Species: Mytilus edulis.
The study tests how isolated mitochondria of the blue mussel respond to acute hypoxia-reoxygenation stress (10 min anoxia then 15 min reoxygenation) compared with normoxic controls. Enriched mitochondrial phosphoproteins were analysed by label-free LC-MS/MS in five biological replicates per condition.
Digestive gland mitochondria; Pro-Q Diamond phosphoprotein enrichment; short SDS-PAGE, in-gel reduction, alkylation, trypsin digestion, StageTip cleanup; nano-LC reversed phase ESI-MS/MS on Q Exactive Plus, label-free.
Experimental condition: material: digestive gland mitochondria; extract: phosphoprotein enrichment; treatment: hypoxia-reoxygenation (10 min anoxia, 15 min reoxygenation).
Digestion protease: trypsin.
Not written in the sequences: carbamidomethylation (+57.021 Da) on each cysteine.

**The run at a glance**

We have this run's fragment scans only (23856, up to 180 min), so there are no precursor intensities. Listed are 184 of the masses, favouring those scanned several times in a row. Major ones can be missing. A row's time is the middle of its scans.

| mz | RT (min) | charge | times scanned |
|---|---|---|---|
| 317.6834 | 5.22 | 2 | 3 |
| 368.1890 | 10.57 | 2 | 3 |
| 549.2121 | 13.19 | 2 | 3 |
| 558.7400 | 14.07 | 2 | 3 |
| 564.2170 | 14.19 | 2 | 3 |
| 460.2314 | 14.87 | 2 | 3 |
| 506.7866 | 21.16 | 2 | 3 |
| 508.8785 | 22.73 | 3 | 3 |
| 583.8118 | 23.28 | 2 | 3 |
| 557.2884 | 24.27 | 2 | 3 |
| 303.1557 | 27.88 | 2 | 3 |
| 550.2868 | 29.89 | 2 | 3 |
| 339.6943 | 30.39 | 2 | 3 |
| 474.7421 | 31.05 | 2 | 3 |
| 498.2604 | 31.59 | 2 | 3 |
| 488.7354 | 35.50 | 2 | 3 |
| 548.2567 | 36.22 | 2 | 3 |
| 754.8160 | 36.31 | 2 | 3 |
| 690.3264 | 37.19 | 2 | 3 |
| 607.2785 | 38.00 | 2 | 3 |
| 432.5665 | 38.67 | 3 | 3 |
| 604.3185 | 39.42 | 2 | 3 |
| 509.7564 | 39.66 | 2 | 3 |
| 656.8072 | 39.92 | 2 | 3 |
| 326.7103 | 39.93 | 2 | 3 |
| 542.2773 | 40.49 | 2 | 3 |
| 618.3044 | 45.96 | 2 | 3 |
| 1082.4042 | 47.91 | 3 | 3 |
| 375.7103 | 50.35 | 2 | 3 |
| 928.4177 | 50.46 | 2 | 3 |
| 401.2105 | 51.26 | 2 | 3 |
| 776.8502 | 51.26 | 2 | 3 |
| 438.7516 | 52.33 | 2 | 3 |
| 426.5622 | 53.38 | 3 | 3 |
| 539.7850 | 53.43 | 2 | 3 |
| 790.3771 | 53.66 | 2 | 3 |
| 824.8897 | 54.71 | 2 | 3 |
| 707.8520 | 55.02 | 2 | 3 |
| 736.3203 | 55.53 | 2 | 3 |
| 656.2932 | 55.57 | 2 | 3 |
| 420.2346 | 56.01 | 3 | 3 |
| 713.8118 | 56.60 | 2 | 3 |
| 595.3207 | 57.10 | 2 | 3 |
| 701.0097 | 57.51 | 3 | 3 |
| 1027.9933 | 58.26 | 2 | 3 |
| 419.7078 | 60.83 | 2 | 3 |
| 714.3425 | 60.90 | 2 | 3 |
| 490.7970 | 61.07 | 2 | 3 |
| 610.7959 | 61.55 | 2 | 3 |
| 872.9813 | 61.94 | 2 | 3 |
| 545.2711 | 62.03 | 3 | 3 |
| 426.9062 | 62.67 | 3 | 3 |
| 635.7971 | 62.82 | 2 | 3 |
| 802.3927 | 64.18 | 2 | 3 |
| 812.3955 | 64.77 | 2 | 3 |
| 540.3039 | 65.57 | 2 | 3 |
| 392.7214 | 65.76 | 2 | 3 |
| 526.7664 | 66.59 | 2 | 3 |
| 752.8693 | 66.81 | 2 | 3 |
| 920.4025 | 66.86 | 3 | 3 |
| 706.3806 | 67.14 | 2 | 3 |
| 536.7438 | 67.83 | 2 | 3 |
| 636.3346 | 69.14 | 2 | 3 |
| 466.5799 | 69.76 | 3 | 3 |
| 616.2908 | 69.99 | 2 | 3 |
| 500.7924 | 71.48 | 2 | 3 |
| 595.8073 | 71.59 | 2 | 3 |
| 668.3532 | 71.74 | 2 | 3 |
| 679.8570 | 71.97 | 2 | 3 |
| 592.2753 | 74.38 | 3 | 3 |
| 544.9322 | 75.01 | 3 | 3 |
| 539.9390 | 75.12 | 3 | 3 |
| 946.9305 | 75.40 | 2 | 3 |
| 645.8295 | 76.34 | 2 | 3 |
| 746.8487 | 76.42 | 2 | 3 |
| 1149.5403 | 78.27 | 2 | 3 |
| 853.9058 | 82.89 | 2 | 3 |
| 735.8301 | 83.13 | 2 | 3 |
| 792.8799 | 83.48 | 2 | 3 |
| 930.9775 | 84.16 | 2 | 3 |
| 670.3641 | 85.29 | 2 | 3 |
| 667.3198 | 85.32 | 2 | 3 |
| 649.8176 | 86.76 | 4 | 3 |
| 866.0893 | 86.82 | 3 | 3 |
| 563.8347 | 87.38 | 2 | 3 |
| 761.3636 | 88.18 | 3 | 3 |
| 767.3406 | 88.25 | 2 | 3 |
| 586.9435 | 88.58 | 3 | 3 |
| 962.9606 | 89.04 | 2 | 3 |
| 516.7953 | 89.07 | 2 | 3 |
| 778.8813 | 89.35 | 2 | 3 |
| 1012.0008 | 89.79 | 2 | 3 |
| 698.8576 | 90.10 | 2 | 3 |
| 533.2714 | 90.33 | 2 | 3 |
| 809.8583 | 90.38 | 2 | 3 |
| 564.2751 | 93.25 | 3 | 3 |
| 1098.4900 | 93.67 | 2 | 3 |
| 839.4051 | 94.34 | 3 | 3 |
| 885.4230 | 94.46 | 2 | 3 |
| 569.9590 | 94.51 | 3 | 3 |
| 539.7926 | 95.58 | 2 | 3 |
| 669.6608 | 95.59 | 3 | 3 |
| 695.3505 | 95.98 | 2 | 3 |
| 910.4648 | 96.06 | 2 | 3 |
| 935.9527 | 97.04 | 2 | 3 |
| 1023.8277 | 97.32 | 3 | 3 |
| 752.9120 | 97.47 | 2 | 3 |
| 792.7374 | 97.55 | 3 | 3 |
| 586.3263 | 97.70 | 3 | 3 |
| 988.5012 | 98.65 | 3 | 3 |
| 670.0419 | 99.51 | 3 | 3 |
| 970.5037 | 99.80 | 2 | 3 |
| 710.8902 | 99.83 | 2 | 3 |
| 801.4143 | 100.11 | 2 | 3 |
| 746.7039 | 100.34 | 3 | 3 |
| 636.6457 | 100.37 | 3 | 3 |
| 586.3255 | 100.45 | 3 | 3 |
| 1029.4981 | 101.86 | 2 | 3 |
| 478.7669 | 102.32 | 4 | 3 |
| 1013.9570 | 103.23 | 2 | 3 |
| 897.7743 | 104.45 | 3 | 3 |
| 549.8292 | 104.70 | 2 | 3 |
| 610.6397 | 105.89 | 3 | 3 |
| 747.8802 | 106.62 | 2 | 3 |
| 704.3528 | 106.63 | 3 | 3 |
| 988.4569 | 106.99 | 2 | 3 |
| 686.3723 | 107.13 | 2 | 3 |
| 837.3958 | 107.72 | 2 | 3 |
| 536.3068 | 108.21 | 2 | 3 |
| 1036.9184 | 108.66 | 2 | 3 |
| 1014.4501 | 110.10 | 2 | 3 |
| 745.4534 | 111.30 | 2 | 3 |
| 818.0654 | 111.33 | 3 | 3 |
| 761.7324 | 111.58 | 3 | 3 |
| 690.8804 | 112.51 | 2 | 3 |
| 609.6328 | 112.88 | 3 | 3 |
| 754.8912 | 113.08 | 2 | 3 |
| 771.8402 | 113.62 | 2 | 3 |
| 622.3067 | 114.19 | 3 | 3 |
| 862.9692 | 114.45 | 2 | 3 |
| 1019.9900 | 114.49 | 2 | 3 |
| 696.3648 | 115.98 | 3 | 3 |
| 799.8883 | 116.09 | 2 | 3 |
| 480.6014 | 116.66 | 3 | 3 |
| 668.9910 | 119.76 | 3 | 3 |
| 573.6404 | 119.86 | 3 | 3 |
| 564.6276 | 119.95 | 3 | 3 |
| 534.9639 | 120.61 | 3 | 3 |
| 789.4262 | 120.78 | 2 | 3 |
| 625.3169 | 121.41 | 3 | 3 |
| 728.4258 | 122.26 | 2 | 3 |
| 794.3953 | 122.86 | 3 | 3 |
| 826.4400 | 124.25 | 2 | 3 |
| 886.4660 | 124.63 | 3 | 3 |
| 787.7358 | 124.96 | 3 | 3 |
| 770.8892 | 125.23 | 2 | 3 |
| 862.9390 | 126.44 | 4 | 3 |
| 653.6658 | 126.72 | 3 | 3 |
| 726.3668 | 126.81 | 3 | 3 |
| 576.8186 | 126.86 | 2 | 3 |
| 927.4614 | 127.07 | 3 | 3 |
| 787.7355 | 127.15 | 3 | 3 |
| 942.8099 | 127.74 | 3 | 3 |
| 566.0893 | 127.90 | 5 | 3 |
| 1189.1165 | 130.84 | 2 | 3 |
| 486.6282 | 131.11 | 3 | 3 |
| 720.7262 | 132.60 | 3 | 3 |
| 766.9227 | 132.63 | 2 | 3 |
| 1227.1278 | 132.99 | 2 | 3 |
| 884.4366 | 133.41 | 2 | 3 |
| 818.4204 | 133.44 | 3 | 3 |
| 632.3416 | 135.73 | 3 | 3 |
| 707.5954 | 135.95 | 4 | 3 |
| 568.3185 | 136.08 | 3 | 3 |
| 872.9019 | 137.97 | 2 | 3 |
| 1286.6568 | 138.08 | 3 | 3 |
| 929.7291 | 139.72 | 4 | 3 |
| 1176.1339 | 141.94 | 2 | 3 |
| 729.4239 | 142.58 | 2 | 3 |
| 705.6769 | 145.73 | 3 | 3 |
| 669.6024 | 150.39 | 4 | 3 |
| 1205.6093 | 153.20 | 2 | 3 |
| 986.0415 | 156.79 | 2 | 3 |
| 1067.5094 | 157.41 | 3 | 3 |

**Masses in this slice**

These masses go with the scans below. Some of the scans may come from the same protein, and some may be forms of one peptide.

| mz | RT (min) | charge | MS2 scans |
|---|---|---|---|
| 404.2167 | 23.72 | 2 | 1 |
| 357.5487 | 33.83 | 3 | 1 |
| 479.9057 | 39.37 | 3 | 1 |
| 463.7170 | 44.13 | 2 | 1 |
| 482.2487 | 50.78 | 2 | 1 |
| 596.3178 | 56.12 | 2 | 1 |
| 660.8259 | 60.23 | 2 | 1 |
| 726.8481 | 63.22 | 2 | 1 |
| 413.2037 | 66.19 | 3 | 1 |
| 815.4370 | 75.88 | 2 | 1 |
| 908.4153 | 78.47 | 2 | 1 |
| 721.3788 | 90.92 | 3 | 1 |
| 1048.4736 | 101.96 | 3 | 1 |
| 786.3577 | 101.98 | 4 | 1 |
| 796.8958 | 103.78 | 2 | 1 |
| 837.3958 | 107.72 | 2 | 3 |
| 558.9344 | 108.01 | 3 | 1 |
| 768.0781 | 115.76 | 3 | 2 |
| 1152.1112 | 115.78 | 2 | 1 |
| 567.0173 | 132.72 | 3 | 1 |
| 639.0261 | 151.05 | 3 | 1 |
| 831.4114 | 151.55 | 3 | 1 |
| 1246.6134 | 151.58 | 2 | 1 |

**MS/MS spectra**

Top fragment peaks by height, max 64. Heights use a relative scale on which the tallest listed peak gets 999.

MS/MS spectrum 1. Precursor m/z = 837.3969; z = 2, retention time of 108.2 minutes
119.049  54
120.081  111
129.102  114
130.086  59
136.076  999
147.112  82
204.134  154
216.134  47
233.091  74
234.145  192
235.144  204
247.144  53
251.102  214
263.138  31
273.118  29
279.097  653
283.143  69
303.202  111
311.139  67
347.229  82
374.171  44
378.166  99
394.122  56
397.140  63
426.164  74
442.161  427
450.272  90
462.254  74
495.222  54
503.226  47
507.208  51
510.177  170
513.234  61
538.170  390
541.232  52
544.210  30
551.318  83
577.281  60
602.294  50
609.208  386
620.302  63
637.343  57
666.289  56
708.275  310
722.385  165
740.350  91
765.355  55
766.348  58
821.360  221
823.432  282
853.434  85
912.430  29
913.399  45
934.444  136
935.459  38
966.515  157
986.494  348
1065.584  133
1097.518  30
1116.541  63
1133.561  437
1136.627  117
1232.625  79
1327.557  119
Best match: YDYVFYTGNTFVGK
Confidence: 99%
Competing matches: none
Fragment annotation: F immonium at 120.081, y1-H2O at 129.102, y1-NH3 at 130.086, Y immonium at 136.076, y1 at 147.112, y2 at 204.134, internal YV-CO at 235.144, internal VF at 247.144, a2 at 251.102, internal YV at 263.138, internal TGN at 273.118, b2 at 279.097, internal FY-CO at 283.143, y3 at 303.202, internal FY at 311.139, internal DYV at 378.166, b3 at 442.161, y4 at 450.272, a4 at 513.234, b4 at 541.232, y5 at 551.318, y7 at 722.385, y8 at 823.432, y9 at 986.494, y10-NH3 at 1116.541, y10 at 1133.561, y11 at 1232.625

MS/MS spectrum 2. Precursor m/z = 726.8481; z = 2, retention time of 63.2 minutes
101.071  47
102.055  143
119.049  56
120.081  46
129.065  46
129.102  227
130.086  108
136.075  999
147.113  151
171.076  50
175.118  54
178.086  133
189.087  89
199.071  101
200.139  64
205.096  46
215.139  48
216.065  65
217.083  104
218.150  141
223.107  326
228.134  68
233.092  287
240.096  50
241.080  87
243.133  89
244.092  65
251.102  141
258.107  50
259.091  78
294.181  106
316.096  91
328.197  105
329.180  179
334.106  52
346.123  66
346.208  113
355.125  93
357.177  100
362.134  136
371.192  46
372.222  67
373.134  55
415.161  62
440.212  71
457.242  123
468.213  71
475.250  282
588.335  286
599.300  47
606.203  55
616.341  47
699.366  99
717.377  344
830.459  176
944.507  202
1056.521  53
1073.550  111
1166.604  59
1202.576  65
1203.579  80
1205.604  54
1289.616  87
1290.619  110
Best match: YSEENLEIEQAK
Confidence: 99%
Competing matches: none
Fragment annotation: Q immonium at 101.071, E immonium at 102.055, y1-H2O at 129.102, y1-NH3 at 130.086, Y immonium at 136.075, y1 at 147.113, internal SE-CO at 189.087, internal SE-H2O at 199.071, y2-H2O at 200.139, internal LE-CO at 215.139, internal SE at 217.083, y2 at 218.150, a2 at 223.107, internal NL at 228.134, b2-H2O at 233.092, internal EQ-H2O at 240.096, internal EE-H2O at 241.080, internal LE at 243.133, internal EN at 244.092, b2 at 251.102, internal EQ at 258.107, internal EE at 259.091, y3-H2O at 328.197, y3-NH3 at 329.180, internal SEE at 346.123, y3 at 346.208, internal EEN-H2O at 355.125, internal ENL at 357.177, b3-H2O at 362.134, internal IEQ at 371.192, internal EEN at 373.134, y4-H2O at 457.242, y4 at 475.250, y5 at 588.335, b5-NH3 at 606.203, y6-H2O at 699.366, y6 at 717.377, y7 at 830.459, y8 at 944.507, y9-NH3 at 1056.521, y9 at 1073.550, y10 at 1202.576, y10 iso1 at 1203.579, y11 at 1289.616, y11 iso1 at 1290.619

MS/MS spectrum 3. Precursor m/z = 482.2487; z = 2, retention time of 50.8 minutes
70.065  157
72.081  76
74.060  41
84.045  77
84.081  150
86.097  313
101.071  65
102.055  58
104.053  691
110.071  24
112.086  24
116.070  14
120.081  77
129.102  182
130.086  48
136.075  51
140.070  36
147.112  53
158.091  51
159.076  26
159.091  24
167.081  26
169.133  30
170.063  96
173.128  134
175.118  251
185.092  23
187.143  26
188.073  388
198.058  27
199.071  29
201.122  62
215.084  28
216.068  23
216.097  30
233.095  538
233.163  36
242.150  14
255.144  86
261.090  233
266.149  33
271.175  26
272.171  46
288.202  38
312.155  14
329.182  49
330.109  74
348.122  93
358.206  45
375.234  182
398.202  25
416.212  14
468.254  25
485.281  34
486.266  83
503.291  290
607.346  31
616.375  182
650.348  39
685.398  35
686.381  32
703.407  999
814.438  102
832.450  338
Best match: MESLQSIR
Confidence: 99%
Competing matches: none
Fragment annotation: E-H2O immonium at 84.045, L/I immonium at 86.097, Q immonium at 101.071, E immonium at 102.055, M immonium at 104.053, R-NH3 immonium at 112.086, y1-NH3 at 158.091, internal SL-CO at 173.128, y1 at 175.118, internal SL at 201.122, internal QS at 216.097, a2 at 233.095, internal LQ at 242.150, b2 at 261.090, y2-NH3 at 271.175, y2 at 288.202, internal SLQ at 329.182, b3-H2O at 330.109, b3 at 348.122, y3-NH3 at 358.206, y3 at 375.234, internal SLQS at 416.212, y4-H2O at 485.281, y4-NH3 at 486.266, y4 at 503.291, y5 at 616.375, y6-H2O at 685.398, y6-NH3 at 686.381, y6 at 703.407, y7-H2O at 814.438, y7 at 832.450

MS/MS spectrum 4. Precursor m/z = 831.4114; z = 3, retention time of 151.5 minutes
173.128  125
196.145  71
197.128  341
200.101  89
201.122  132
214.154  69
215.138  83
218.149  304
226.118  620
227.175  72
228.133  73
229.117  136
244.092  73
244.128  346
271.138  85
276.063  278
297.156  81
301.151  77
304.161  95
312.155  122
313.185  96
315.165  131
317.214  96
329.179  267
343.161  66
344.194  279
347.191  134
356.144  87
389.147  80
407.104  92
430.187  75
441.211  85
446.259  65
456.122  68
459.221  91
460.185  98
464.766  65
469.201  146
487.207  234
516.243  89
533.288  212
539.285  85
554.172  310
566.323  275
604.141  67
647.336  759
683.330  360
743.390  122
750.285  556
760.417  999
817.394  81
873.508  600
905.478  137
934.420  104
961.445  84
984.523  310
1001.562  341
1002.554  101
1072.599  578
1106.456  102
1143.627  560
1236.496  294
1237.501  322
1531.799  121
Best match: GSVAGDPVFMCDLAAQLLNSVEAK
Confidence: 99%
Competing matches: none
Fragment annotation: internal PV at 197.128, internal AQ at 200.101, y2-NH3 at 201.122, y2 at 218.149, b3-H2O at 226.118, internal LL at 227.175, internal LN at 228.133, internal DL at 229.117, internal AGD at 244.092, b3 at 244.128, internal AAQ at 271.138, internal CD at 276.063, b4-H2O at 297.156, internal NSV at 301.151, internal DPV at 312.155, internal AQL at 313.185, b4 at 315.165, y3-H2O at 329.179, internal VAGD at 343.161, internal PVF at 344.194, y3 at 347.191, internal CDL at 389.147, internal MCD at 407.104, y4 at 446.259, a6 at 459.221, internal CDLA at 460.185, b6-H2O at 469.201, b6 at 487.207, y5 at 533.288, internal FMCD at 554.172, y6 at 647.336, b8 at 683.330, y7-NH3 at 743.390, y7 at 760.417, y8 at 873.508, b10 at 961.445, y9-NH3 at 984.523, y9 at 1001.562, y10 at 1072.599, y11 at 1143.627, b12 at 1236.496, b12 iso1 at 1237.501, y14 at 1531.799

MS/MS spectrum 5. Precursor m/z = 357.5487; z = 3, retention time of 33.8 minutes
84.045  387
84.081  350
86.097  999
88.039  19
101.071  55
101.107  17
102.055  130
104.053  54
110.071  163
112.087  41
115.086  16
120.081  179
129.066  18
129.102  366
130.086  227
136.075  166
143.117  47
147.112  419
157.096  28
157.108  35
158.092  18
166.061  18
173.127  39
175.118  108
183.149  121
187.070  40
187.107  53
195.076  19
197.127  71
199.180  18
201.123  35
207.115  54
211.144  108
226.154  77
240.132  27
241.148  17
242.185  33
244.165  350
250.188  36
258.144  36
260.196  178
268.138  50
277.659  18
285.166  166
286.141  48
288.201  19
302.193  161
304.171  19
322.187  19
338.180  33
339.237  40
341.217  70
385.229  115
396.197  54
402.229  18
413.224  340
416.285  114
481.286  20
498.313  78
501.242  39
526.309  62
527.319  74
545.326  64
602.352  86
Best match: RQQLEGVLK
Confidence: 99%
Competing matches: none
Fragment annotation: E-H2O immonium at 84.045, K-NH3 immonium at 84.081, L/I immonium at 86.097, Q immonium at 101.071, K immonium at 101.107, E immonium at 102.055, R-NH3 immonium at 112.087, y1-H2O at 129.102, y1-NH3 at 130.086, y1 at 147.112, internal GV at 157.096, internal EG at 187.070, b3^2 at 207.115, y2-H2O at 242.185, y2 at 260.196, b2-NH3 at 268.138, b2 at 285.166, internal EGV at 286.141, a3 at 385.229, b3-NH3 at 396.197, b3 at 413.224, y4 at 416.285, a4 at 498.313, b4 at 526.309, y5-H2O at 527.319, y5 at 545.326

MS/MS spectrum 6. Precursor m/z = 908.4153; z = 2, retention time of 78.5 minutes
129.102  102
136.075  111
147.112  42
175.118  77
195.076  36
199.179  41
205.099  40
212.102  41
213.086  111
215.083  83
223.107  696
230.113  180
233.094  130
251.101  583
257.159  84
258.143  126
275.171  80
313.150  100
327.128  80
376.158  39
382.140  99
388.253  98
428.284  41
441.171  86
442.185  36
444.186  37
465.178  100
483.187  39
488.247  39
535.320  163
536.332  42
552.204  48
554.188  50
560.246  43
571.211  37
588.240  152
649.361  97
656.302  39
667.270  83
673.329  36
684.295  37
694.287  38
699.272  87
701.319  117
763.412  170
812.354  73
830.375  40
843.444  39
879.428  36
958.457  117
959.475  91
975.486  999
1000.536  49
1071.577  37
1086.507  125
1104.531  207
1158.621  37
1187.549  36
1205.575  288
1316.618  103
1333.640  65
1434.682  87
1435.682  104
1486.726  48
Best match: SYMTQTEPDNNFLQK
Confidence: 99%
Competing matches: none
Fragment annotation: y1-H2O at 129.102, Y immonium at 136.075, y1 at 147.112, internal TQ-H2O at 212.102, internal PD at 213.086, a2 at 223.107, internal TQ at 230.113, b2-H2O at 233.094, b2 at 251.101, y2-H2O at 257.159, y2-NH3 at 258.143, y2 at 275.171, internal PDN at 327.128, internal NNF at 376.158, b3 at 382.140, y3 at 388.253, internal PDNN at 441.171, b4-H2O at 465.178, b4 at 483.187, y8^2 at 488.247, y4 at 535.320, internal PDNNF at 588.240, y5 at 649.361, b6-H2O at 694.287, internal PDNNFL at 701.319, y6 at 763.412, y8-NH3 at 958.457, y8 at 975.486, y9-H2O at 1086.507, y9 at 1104.531, y10-H2O at 1187.549, y10 at 1205.575, y11-NH3 at 1316.618, y11 at 1333.640, y12 at 1434.682, y12 iso1 at 1435.682

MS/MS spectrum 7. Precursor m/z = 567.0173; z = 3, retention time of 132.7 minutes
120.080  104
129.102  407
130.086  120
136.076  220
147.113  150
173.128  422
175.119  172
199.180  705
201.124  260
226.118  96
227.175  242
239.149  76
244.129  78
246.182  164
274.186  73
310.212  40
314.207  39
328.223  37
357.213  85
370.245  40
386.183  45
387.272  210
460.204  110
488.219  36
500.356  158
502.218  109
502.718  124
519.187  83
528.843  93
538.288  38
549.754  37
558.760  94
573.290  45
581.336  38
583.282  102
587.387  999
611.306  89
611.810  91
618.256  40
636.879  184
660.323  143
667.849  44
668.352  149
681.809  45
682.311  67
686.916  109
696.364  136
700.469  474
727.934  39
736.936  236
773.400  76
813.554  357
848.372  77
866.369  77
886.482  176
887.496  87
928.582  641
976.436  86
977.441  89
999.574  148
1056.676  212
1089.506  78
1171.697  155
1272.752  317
Best match: LITVTDKDLISLLVR
Confidence: 99%
Competing matches: none
Fragment annotation: internal TV-CO at 173.128, y1 at 175.119, a2 at 199.180, internal TV at 201.124, b2 at 227.175, internal DK at 244.129, y2 at 274.186, b3-H2O at 310.212, internal ITV at 314.207, b3 at 328.223, internal KDL at 357.213, y3-NH3 at 370.245, y3 at 387.272, internal TDKD at 460.204, y4 at 500.356, y9^2 at 528.843, y5 at 587.387, y11^2 at 636.879, y6 at 700.469, y13-H2O^2 at 727.934, y13^2 at 736.936, y7 at 813.554, b8 at 886.482, y8 at 928.582, b9 at 999.574, y9 at 1056.676, y10 at 1171.697, y11 at 1272.752

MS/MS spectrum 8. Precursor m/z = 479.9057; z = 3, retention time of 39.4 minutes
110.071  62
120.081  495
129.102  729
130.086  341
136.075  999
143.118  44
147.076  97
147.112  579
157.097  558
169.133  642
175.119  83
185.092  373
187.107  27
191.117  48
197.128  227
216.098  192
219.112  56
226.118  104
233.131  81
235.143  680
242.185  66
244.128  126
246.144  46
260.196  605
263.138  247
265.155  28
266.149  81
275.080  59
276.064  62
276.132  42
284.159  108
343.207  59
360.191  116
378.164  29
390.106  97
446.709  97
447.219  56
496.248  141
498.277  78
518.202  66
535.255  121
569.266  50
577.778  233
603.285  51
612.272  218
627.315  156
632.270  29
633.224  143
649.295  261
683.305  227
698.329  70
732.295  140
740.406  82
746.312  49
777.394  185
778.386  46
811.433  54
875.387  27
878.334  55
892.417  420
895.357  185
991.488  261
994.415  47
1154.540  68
Best match: SPVYVDKNCDLK
Confidence: 99%
Competing matches: none
Fragment annotation: y1-H2O at 129.102, y1-NH3 at 130.086, Y immonium at 136.075, y1 at 147.112, a2 at 157.097, internal PV-CO at 169.133, b2 at 185.092, internal PV at 197.128, internal VY-CO at 235.143, y2-H2O at 242.185, internal DK at 244.128, y2 at 260.196, internal VY at 263.138, b3-H2O at 266.149, internal NC at 275.080, internal CD at 276.064, b3 at 284.159, internal PVY at 360.191, internal YVD at 378.164, internal NCD at 390.106, y7^2 at 446.709, b4 at 447.219, y8^2 at 496.248, internal DKNC at 518.202, y4 at 535.255, y9-NH3^2 at 569.266, y9^2 at 577.778, y10^2 at 627.315, y5-NH3 at 632.270, y5 at 649.295, y6 at 777.394, y7-NH3 at 875.387, y7 at 892.417, y8 at 991.488, y9 at 1154.540

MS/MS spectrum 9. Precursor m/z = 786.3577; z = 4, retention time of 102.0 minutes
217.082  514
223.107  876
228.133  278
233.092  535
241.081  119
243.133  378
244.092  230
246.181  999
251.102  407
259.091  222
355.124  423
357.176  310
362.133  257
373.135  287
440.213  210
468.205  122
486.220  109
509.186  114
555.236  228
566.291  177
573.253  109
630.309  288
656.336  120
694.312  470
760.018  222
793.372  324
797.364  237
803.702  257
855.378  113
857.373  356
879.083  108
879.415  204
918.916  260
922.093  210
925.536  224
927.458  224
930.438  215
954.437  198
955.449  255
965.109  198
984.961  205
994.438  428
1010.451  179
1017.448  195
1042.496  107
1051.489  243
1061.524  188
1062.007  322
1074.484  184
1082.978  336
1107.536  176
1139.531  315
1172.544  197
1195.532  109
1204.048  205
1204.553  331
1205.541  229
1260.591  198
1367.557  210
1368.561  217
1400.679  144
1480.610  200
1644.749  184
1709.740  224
Best match: YSEENLEIEQAKEVLEEDHYGM[Oxidation]EDVK
Confidence: 99%
Competing matches: none
Fragment annotation: internal SE at 217.082, a2 at 223.107, internal NL at 228.133, b2-H2O at 233.092, internal EE-H2O at 241.081, internal LE at 243.133, internal EN at 244.092, y2 at 246.181, b2 at 251.102, internal EE at 259.091, internal EEN-H2O at 355.124, internal ENL at 357.176, b3-H2O at 362.133, internal EEN at 373.135, internal EENL at 486.220, b4 at 509.186, y9^2 at 555.236, y6-CH4SO at 630.309, y6 at 694.312, y19^3 at 760.018, y7-CH4SO at 793.372, y7 at 857.373, y15^2 at 918.916, y16^2 at 954.437, y8 at 994.438, y18-NH3^2 at 1074.484, y18^2 at 1082.978, y19-CH4SO^2 at 1107.536, y19^2 at 1139.531, y20-NH3^2 at 1195.532, y20^2 at 1204.048, y20^2 iso1 at 1204.553, y21^2 at 1260.591, y11 at 1367.557, y11 iso1 at 1368.561, y12 at 1480.610, b14-H2O at 1644.749

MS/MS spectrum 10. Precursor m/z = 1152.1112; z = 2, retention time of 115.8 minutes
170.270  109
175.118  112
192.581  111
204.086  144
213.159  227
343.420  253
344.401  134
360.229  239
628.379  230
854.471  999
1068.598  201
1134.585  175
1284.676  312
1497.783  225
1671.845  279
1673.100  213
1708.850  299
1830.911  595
Best match: VLFICTANVTDTIPEPLKDR via the M+1 peak
Confidence: 90%
Competing matches: none
Fragment annotation: y1 at 175.118, b2 at 213.159, b3 at 360.229, y5 at 628.379, y7 at 854.471, y9 at 1068.598, y11 at 1284.676, y13 at 1497.783

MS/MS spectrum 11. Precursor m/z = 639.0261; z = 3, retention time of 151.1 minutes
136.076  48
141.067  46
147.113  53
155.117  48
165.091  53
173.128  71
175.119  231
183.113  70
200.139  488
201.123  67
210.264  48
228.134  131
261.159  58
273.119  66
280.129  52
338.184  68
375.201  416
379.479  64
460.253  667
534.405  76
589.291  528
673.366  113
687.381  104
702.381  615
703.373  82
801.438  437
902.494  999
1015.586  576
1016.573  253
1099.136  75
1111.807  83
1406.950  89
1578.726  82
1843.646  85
Best match: NLFLAQNVITVIEGLDR
Confidence: 99%
Competing matches: none
Fragment annotation: internal TV-CO at 173.128, y1 at 175.119, internal TV-H2O at 183.113, a2 at 200.139, internal TV at 201.123, b2 at 228.134, internal LF at 261.159, y2-NH3 at 273.119, b3 at 375.201, y4 at 460.253, y5 at 589.291, b6 at 687.381, y6 at 702.381, b7 at 801.438, y8 at 902.494, y9 at 1015.586

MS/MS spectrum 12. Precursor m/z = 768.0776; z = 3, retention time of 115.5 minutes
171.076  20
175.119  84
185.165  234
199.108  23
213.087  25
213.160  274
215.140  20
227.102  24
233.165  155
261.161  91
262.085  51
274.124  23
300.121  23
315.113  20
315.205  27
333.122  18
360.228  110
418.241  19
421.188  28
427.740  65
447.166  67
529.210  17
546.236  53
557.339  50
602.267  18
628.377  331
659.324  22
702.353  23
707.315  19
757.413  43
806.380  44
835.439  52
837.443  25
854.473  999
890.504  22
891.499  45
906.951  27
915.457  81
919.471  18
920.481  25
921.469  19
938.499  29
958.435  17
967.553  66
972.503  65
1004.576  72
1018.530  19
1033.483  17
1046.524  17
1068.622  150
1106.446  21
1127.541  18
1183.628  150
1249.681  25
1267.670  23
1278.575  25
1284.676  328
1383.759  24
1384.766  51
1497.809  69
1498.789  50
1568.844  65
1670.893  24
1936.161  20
Best match: VLFICTANVTDTIPEPLKDR
Confidence: 99%
Competing matches: none
Fragment annotation: y1 at 175.119, a2 at 185.165, internal PE-CO at 199.108, b2 at 213.160, internal TI at 215.140, internal PE at 227.102, internal LF-CO at 233.165, internal LF at 261.161, internal CT at 262.085, internal IC at 274.124, internal CTA-H2O at 315.113, internal CTA at 333.122, b3 at 360.228, y3 at 418.241, internal FIC at 421.188, y7^2 at 427.740, internal CTAN at 447.166, y5 at 628.377, y6 at 757.413, y15^2 at 835.439, y7-NH3 at 837.443, y7 at 854.473, y16-NH3^2 at 906.951, y16^2 at 915.457, b8 at 919.471, y8 at 967.553, b9 at 1018.530, y10 at 1183.628, y11 at 1284.676, y12 at 1383.759, y13 at 1497.809, y14 at 1568.844

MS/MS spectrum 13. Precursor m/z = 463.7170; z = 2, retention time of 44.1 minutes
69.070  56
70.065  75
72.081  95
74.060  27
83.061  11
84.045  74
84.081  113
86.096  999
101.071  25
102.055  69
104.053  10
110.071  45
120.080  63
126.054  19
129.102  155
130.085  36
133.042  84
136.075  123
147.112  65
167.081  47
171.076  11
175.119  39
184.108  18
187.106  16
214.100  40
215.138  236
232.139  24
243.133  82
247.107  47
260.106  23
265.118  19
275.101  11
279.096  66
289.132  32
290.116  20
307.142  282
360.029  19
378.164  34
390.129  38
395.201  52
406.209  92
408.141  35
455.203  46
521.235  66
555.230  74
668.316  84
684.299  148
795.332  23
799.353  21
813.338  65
Best match: IEYDVCK
Confidence: 99%
Competing matches: none
Fragment annotation: V immonium at 72.081, E-H2O immonium at 84.045, K-NH3 immonium at 84.081, L/I immonium at 86.096, E immonium at 102.055, y1-H2O at 129.102, y1-NH3 at 130.085, C(cam) immonium at 133.042, Y immonium at 136.075, y1 at 147.112, a2 at 215.138, b2 at 243.133, internal VC at 260.106, internal YD at 279.096, y2-H2O at 289.132, y2-NH3 at 290.116, y2 at 307.142, internal YDV at 378.164, internal EYD-H2O at 390.129, y3 at 406.209, internal EYD at 408.141, precursor-NH3^2 at 455.203, y4 at 521.235, y5 at 684.299, y6-H2O at 795.332, y6 at 813.338

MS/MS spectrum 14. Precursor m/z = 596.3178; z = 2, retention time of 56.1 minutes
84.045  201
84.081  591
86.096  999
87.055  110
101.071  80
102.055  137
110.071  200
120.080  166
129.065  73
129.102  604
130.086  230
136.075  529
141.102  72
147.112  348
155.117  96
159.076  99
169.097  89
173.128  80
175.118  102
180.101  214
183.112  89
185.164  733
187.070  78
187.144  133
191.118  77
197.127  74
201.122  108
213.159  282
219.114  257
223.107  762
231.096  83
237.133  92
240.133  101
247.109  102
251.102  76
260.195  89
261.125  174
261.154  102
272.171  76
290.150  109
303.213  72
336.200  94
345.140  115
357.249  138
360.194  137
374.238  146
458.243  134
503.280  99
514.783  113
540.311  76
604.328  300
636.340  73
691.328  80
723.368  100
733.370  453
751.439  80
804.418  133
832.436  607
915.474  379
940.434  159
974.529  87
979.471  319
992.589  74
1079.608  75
Best match: VLM[Oxidation]VETENIK
Confidence: 99%
Competing matches: none
Fragment annotation: E-H2O immonium at 84.045, K-NH3 immonium at 84.081, L/I immonium at 86.096, N immonium at 87.055, E immonium at 102.055, y1-H2O at 129.102, y1-NH3 at 130.086, y1 at 147.112, a2 at 185.164, b2 at 213.159, y2 at 260.195, internal TEN at 345.140, b3 at 360.194, y3 at 374.238, y4 at 503.280, y5 at 604.328, y6 at 733.370, y7 at 832.436, y8-CH4SO at 915.474, y8 at 979.471

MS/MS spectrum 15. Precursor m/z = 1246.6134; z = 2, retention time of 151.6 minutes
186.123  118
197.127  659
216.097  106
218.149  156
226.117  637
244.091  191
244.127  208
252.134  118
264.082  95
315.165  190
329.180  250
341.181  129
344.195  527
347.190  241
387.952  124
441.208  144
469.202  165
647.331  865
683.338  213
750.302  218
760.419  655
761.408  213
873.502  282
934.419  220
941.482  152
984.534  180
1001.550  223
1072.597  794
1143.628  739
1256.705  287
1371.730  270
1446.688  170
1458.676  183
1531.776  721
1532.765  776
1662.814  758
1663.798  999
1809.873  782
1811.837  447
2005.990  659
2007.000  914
Same neutral mass as scan 4, in a different charge state and at about the same time. Shared peaks include that scan's y3, y6, y7, y8, y9, y10, y11 and y14.
Best match: GSVAGDPVFMCDLAAQLLNSVEAK
Confidence: 99%
Competing matches: none
Fragment annotation: internal PV at 197.127, y2 at 218.149, b3-H2O at 226.117, internal AGD at 244.091, b3 at 244.127, b4 at 315.165, y3-H2O at 329.180, internal PVF at 344.195, y3 at 347.190, b6-H2O at 469.202, y6 at 647.331, b8 at 683.338, y7 at 760.419, y8 at 873.502, y9-NH3 at 984.534, y9 at 1001.550, y10 at 1072.597, y11 at 1143.628, y12 at 1256.705, y13 at 1371.730, y14 at 1531.776, y15 at 1662.814, y16 at 1809.873, y18 at 2005.990, y18 iso1 at 2007.000

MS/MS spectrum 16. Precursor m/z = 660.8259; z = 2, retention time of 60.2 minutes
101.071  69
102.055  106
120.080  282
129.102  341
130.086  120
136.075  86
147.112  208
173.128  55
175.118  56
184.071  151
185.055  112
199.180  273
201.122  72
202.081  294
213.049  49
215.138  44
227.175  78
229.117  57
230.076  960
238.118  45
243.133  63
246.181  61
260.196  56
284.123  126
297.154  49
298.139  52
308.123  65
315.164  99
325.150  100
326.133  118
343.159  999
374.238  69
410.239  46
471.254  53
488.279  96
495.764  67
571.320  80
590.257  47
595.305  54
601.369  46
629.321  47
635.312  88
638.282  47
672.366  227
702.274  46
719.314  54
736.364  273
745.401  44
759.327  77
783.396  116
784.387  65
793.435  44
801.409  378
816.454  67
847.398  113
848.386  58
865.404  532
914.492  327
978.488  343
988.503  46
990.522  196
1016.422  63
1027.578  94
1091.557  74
Best match: NDLIETM[Oxidation]NNLK
Confidence: 99%
Competing matches: none
Fragment annotation: E immonium at 102.055, y1-H2O at 129.102, y1-NH3 at 130.086, y1 at 147.112, internal LI-CO at 199.180, internal DL-CO at 201.122, a2 at 202.081, b2-NH3 at 213.049, internal IE-CO at 215.138, internal LI at 227.175, internal DL at 229.117, b2 at 230.076, internal IE at 243.133, y2 at 260.196, a3 at 315.164, b3-H2O at 325.150, b3-NH3 at 326.133, b3 at 343.159, y3 at 374.238, y4-NH3 at 471.254, y4 at 488.279, y5-CH4SO at 571.320, y5 at 635.312, y6-CH4SO at 672.366, y6 at 736.364, y7-CH4SO at 801.409, y7-H2O at 847.398, y7-NH3 at 848.386, y7 at 865.404, y8-CH4SO at 914.492, y8 at 978.488, y9-CH4SO at 1027.578

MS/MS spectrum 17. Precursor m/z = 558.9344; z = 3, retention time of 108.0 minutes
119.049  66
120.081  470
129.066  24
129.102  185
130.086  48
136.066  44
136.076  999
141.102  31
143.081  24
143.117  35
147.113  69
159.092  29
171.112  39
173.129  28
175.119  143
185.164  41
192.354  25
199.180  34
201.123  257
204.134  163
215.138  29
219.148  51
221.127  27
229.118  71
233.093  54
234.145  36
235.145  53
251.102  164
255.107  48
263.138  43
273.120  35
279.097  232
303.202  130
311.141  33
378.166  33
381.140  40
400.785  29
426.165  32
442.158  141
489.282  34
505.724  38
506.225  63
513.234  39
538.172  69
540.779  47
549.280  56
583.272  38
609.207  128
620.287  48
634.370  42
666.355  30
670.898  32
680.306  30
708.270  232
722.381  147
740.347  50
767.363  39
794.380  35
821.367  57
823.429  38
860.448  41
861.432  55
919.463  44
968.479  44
Best match: YDYVFYTGNTFVGK via the M+1 peak
Confidence: 99%
Competing matches: none
Fragment annotation: F immonium at 120.081, y1-H2O at 129.102, y1-NH3 at 130.086, Y immonium at 136.076, y1 at 147.113, y2 at 204.134, internal YV-CO at 235.145, a2 at 251.102, internal TGN-H2O at 255.107, internal YV at 263.138, internal TGN at 273.120, b2 at 279.097, y3 at 303.202, internal FY at 311.141, internal DYV at 378.166, b3 at 442.158, y7 at 722.381, y8 at 823.429, y9-H2O at 968.479

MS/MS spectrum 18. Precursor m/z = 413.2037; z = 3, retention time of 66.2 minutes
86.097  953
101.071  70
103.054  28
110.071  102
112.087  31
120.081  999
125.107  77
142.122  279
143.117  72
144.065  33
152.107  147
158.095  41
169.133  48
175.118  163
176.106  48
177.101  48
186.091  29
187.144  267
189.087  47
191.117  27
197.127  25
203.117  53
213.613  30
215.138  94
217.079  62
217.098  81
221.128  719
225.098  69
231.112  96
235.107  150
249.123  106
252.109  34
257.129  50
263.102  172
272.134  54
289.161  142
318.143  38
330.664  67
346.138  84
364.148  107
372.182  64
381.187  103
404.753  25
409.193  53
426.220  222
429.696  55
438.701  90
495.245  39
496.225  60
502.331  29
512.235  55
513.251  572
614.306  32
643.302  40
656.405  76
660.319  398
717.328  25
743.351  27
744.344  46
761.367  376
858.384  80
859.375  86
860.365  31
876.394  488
Best match: LTFDTFSHNR
Confidence: 99%
Competing matches: none
Fragment annotation: L/I immonium at 86.097, H immonium at 110.071, R-NH3 immonium at 112.087, F immonium at 120.081, y1 at 175.118, a2 at 187.144, b2-H2O at 197.127, y3^2 at 213.613, b2 at 215.138, internal FS-H2O at 217.098, internal TF-CO at 221.128, internal SH at 225.098, internal TF-H2O at 231.112, internal FS at 235.107, internal TF at 249.123, internal HN at 252.109, y4^2 at 257.129, internal FD at 263.102, y2-NH3 at 272.134, y2 at 289.161, y5^2 at 330.664, internal TFD-H2O at 346.138, internal TFD at 364.148, y6-H2O^2 at 372.182, y6^2 at 381.187, y3-NH3 at 409.193, y3 at 426.220, y7-H2O^2 at 429.696, y7^2 at 438.701, y4-H2O at 495.245, y4-NH3 at 496.225, y8^2 at 512.235, y4 at 513.251, y5 at 660.319, y6-H2O at 743.351, y6-NH3 at 744.344, y6 at 761.367, y7-H2O at 858.384, y7 at 876.394

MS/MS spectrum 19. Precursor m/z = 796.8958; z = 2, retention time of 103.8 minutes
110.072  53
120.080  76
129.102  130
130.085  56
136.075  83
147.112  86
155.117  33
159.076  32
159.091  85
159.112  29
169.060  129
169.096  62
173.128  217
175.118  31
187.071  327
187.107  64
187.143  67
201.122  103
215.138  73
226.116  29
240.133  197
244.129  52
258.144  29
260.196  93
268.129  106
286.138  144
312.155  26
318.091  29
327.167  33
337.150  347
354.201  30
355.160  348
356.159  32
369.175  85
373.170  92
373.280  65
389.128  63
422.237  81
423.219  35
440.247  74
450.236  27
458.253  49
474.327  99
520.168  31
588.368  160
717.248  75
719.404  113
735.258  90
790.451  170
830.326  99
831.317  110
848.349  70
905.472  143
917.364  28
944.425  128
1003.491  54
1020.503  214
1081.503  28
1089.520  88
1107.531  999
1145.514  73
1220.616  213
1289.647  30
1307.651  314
Best match: EGVSISDDAMNTLIK
Confidence: 99%
Competing matches: none
Fragment annotation: y1-H2O at 129.102, y1-NH3 at 130.085, y1 at 147.112, a2 at 159.076, internal VS-CO at 159.112, b2-H2O at 169.060, internal VS-H2O at 169.096, internal SI-CO at 173.128, b2 at 187.071, internal VS at 187.107, internal TL-CO at 187.143, internal SI at 201.122, internal TL at 215.138, internal GVS-H2O at 226.116, internal GVS at 244.129, a3 at 258.144, y2 at 260.196, b3-H2O at 268.129, b3 at 286.138, internal SDD at 318.091, b4-H2O at 355.160, b4 at 373.170, y3 at 373.280, internal SDDA at 389.128, y4 at 474.327, y5 at 588.368, y6 at 719.404, y7 at 790.451, y8 at 905.472, y9 at 1020.503, y10-H2O at 1089.520, y10 at 1107.531, y11 at 1220.616, y12-H2O at 1289.647, y12 at 1307.651

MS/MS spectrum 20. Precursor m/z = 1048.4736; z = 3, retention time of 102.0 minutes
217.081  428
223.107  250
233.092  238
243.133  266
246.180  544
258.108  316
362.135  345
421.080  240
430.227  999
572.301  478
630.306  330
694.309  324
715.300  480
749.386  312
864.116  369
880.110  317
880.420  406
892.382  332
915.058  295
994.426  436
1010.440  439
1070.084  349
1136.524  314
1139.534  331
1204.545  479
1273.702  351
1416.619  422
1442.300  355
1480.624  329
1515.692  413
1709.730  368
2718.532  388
Best match: YSEENLEIEQAKEVLEEDHYGM[Oxidation]EDVK via the M+1 peak
Confidence: 55%
Competing matches: something unlisted 45%
Fragment annotation: a2 at 223.107, b2-H2O at 233.092, y2 at 246.180, b3-H2O at 362.135, y6-CH4SO at 630.306, y6 at 694.309, y8 at 994.426, y19^2 at 1139.534, y12-CH4SO at 1416.619, y12 at 1480.624, y13-CH4SO at 1515.692

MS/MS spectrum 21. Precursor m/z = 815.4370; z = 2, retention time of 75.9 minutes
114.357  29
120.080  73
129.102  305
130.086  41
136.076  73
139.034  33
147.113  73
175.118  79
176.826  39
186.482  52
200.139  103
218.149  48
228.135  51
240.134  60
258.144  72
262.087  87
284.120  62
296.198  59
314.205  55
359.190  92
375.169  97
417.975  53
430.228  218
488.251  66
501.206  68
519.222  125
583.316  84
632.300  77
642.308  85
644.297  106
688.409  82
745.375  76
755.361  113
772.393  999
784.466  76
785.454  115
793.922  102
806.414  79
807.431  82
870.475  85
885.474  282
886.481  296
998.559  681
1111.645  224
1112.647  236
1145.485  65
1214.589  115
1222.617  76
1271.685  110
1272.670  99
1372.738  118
Best match: SGITCIILPEENRK
Confidence: 99%
Competing matches: none
Fragment annotation: y1-H2O at 129.102, y1-NH3 at 130.086, y1 at 147.113, b3-H2O at 240.134, b3 at 258.144, internal TC at 262.087, b4 at 359.190, internal ITC at 375.169, internal ITCI at 488.251, b5-H2O at 501.206, b5 at 519.222, b6 at 632.300, y6-NH3 at 755.361, y6 at 772.393, y7 at 885.474, y7 iso1 at 886.481, y8 at 998.559, y9 at 1111.645, y9 iso1 at 1112.647, y10 at 1271.685, y11 at 1372.738

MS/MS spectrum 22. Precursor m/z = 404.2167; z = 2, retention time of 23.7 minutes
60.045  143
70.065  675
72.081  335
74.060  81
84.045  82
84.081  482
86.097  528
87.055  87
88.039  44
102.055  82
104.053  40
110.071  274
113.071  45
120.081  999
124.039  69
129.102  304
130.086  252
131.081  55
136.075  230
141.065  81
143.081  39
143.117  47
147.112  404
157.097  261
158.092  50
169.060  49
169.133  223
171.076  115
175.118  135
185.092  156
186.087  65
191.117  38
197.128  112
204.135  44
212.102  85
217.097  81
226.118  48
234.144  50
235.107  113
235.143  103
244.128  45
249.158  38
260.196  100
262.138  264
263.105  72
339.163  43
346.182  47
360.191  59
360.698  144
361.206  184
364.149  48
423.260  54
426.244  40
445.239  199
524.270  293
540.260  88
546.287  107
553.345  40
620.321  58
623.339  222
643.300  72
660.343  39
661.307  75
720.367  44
Relative to scan 8, this peptide measures about 630.28 Da lighter. Shared peaks include that scan's b2 and y1. Moved by the same mass: scan 8's y7 to 262.138 (y2 here), y8 to 361.206 (y3 here), y9 to 524.270 (y4 here).
Best match: SPVYVDK
Confidence: 99%
Competing matches: none
Fragment annotation: a1 at 60.045, P immonium at 70.065, V immonium at 72.081, K-NH3 immonium at 84.081, D immonium at 88.039, y1-H2O at 129.102, y1-NH3 at 130.086, Y immonium at 136.075, y1 at 147.112, a2 at 157.097, internal PV-CO at 169.133, b2 at 185.092, internal PV at 197.128, y2-H2O at 244.128, y2 at 262.138, internal PVY at 360.191, y6^2 at 360.698, y3 at 361.206, y4 at 524.270, b5 at 546.287, y5 at 623.339, b6-H2O at 643.300, b6 at 661.307

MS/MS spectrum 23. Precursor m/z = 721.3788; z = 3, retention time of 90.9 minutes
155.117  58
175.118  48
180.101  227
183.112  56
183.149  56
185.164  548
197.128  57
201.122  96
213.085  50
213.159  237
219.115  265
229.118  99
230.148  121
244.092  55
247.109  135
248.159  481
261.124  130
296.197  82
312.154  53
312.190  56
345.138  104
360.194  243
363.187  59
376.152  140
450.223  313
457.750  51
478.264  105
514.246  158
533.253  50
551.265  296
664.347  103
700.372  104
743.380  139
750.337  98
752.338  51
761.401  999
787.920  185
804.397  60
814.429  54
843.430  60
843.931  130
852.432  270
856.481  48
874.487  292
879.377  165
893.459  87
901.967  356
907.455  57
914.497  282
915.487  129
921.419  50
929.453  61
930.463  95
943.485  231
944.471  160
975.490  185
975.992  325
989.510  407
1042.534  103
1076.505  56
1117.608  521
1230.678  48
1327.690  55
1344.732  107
Compared with scan 14, this peptide measures about 970.49 Da heavier. The peaks in common include that scan's b2 and b3. Moved by the same mass: that scan's y1 to 1117.608 (y10 here), y2 to 1230.678 (y11 here), y3 to 1344.732 (y12 here).
Best match: VLM[Oxidation]VETENIKDLPLTSDTK
Confidence: 99%
Competing matches: none
Fragment annotation: a2 at 185.164, internal VE-CO at 201.122, b2 at 213.159, internal M[Oxidation]V-CO at 219.115, internal VE at 229.118, y2-H2O at 230.148, internal EN at 244.092, internal M[Oxidation]V at 247.109, y2 at 248.159, internal LM[Oxidation] at 261.124, b3-CH4SO at 296.197, internal PLT at 312.190, internal TEN at 345.138, b3 at 360.194, y3 at 363.187, internal M[Oxidation]VE at 376.152, y4 at 450.223, internal PLTSD at 514.246, y5-H2O at 533.253, y5 at 551.265, y6 at 664.347, y7 at 761.401, y14^2 at 787.920, y15-H2O^2 at 843.430, y15-NH3^2 at 843.931, y15^2 at 852.432, y8-H2O at 856.481, y8 at 874.487, y16-NH3^2 at 893.459, y16^2 at 901.967, y17-CH4SO^2 at 943.485, y17^2 at 975.490, y17^2 iso1 at 975.992, y9 at 989.510, y10 at 1117.608, y11 at 1230.678, y12-NH3 at 1327.690, y12 at 1344.732

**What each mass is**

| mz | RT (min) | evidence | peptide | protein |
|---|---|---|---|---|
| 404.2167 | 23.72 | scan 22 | SPVYVDK | Aldehyde dehydrogenase (A0A8S3PSQ1) |
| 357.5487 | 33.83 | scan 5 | RQQLEGVLK | Aldehyde dehydrogenase (A0A8S3PSQ1) |
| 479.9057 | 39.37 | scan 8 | SPVYVDKNCDLK | Aldehyde dehydrogenase (A0A8S3PSQ1) |
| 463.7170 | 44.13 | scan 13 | IEYDVCK | Lon protease homolog, mitochondrial (A0A8S3PXH2) |
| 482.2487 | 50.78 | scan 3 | MESLQSIR | Aldehyde dehydrogenase (A0A8S3PSQ1) |
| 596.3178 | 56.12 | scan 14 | VLM[Oxidation]VETENIK | Lon protease homolog, mitochondrial (A0A8S3PXH2) |
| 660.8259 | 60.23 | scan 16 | NDLIETM[Oxidation]NNLK | Aldehyde dehydrogenase (A0A8S3PSQ1) |
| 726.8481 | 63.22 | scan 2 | YSEENLEIEQAK | Lon protease homolog, mitochondrial (A0A8S3PXH2) |
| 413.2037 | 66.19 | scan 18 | LTFDTFSHNR | Aldehyde dehydrogenase (A0A8S3PSQ1) |
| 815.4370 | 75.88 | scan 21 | SGITCIILPEENRK | Lon protease homolog, mitochondrial (A0A8S3PXH2) |
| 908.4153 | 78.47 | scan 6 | SYMTQTEPDNNFLQK | Lon protease homolog, mitochondrial (A0A8S3PXH2) |
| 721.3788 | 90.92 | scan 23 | VLM[Oxidation]VETENIKDLPLTSDTK | Lon protease homolog, mitochondrial (A0A8S3PXH2) |
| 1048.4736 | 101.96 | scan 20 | YSEENLEIEQAKEVLEEDHYGM[Oxidation]EDVK via the M+1 peak (uncertain) | Lon protease homolog, mitochondrial (A0A8S3PXH2), if the peptide is right |
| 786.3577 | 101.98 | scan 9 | YSEENLEIEQAKEVLEEDHYGM[Oxidation]EDVK | Lon protease homolog, mitochondrial (A0A8S3PXH2) |
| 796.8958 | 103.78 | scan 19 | EGVSISDDAMNTLIK | Lon protease homolog, mitochondrial (A0A8S3PXH2) |
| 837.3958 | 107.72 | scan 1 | YDYVFYTGNTFVGK | Aldehyde dehydrogenase (A0A8S3PSQ1) |
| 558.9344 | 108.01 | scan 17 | YDYVFYTGNTFVGK via the M+1 peak | Aldehyde dehydrogenase (A0A8S3PSQ1) |
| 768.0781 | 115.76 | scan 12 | VLFICTANVTDTIPEPLKDR | Lon protease homolog, mitochondrial (A0A8S3PXH2) |
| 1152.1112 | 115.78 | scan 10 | VLFICTANVTDTIPEPLKDR via the M+1 peak | Lon protease homolog, mitochondrial (A0A8S3PXH2) |
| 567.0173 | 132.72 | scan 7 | LITVTDKDLISLLVR | Lon protease homolog, mitochondrial (A0A8S3PXH2) |
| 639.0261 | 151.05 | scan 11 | NLFLAQNVITVIEGLDR | Leucine-rich repeat-containing protein 23 (A0A8S3PZ95) |
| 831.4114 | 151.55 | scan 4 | GSVAGDPVFMCDLAAQLLNSVEAK | Lon protease homolog, mitochondrial (A0A8S3PXH2) |
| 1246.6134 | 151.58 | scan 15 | GSVAGDPVFMCDLAAQLLNSVEAK | Lon protease homolog, mitochondrial (A0A8S3PXH2) |

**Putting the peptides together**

- Scans 1, 3, 5, 8, 16, 17, 18 and 22: 7 peptides of Aldehyde dehydrogenase (MEDL_233, A0A8S3PSQ1). These scans cover residues 27-35, 69-79, 220-233, 254-265, 451-460 and 469-476 of its 532 residues.
- Scans 2, 4, 6, 7, 9, 10, 12, 13, 14, 15, 19, 21 and 23: 11 peptides of Lon protease homolog, mitochondrial (MEDL_3219, A0A8S3PXH2). These scans cover residues 184-198, 368-386, 419-442, 477-483, 566-591, 726-745, 780-794, 914-928 and 996-1009 of its 1042 residues. Scan 20 may belong here too.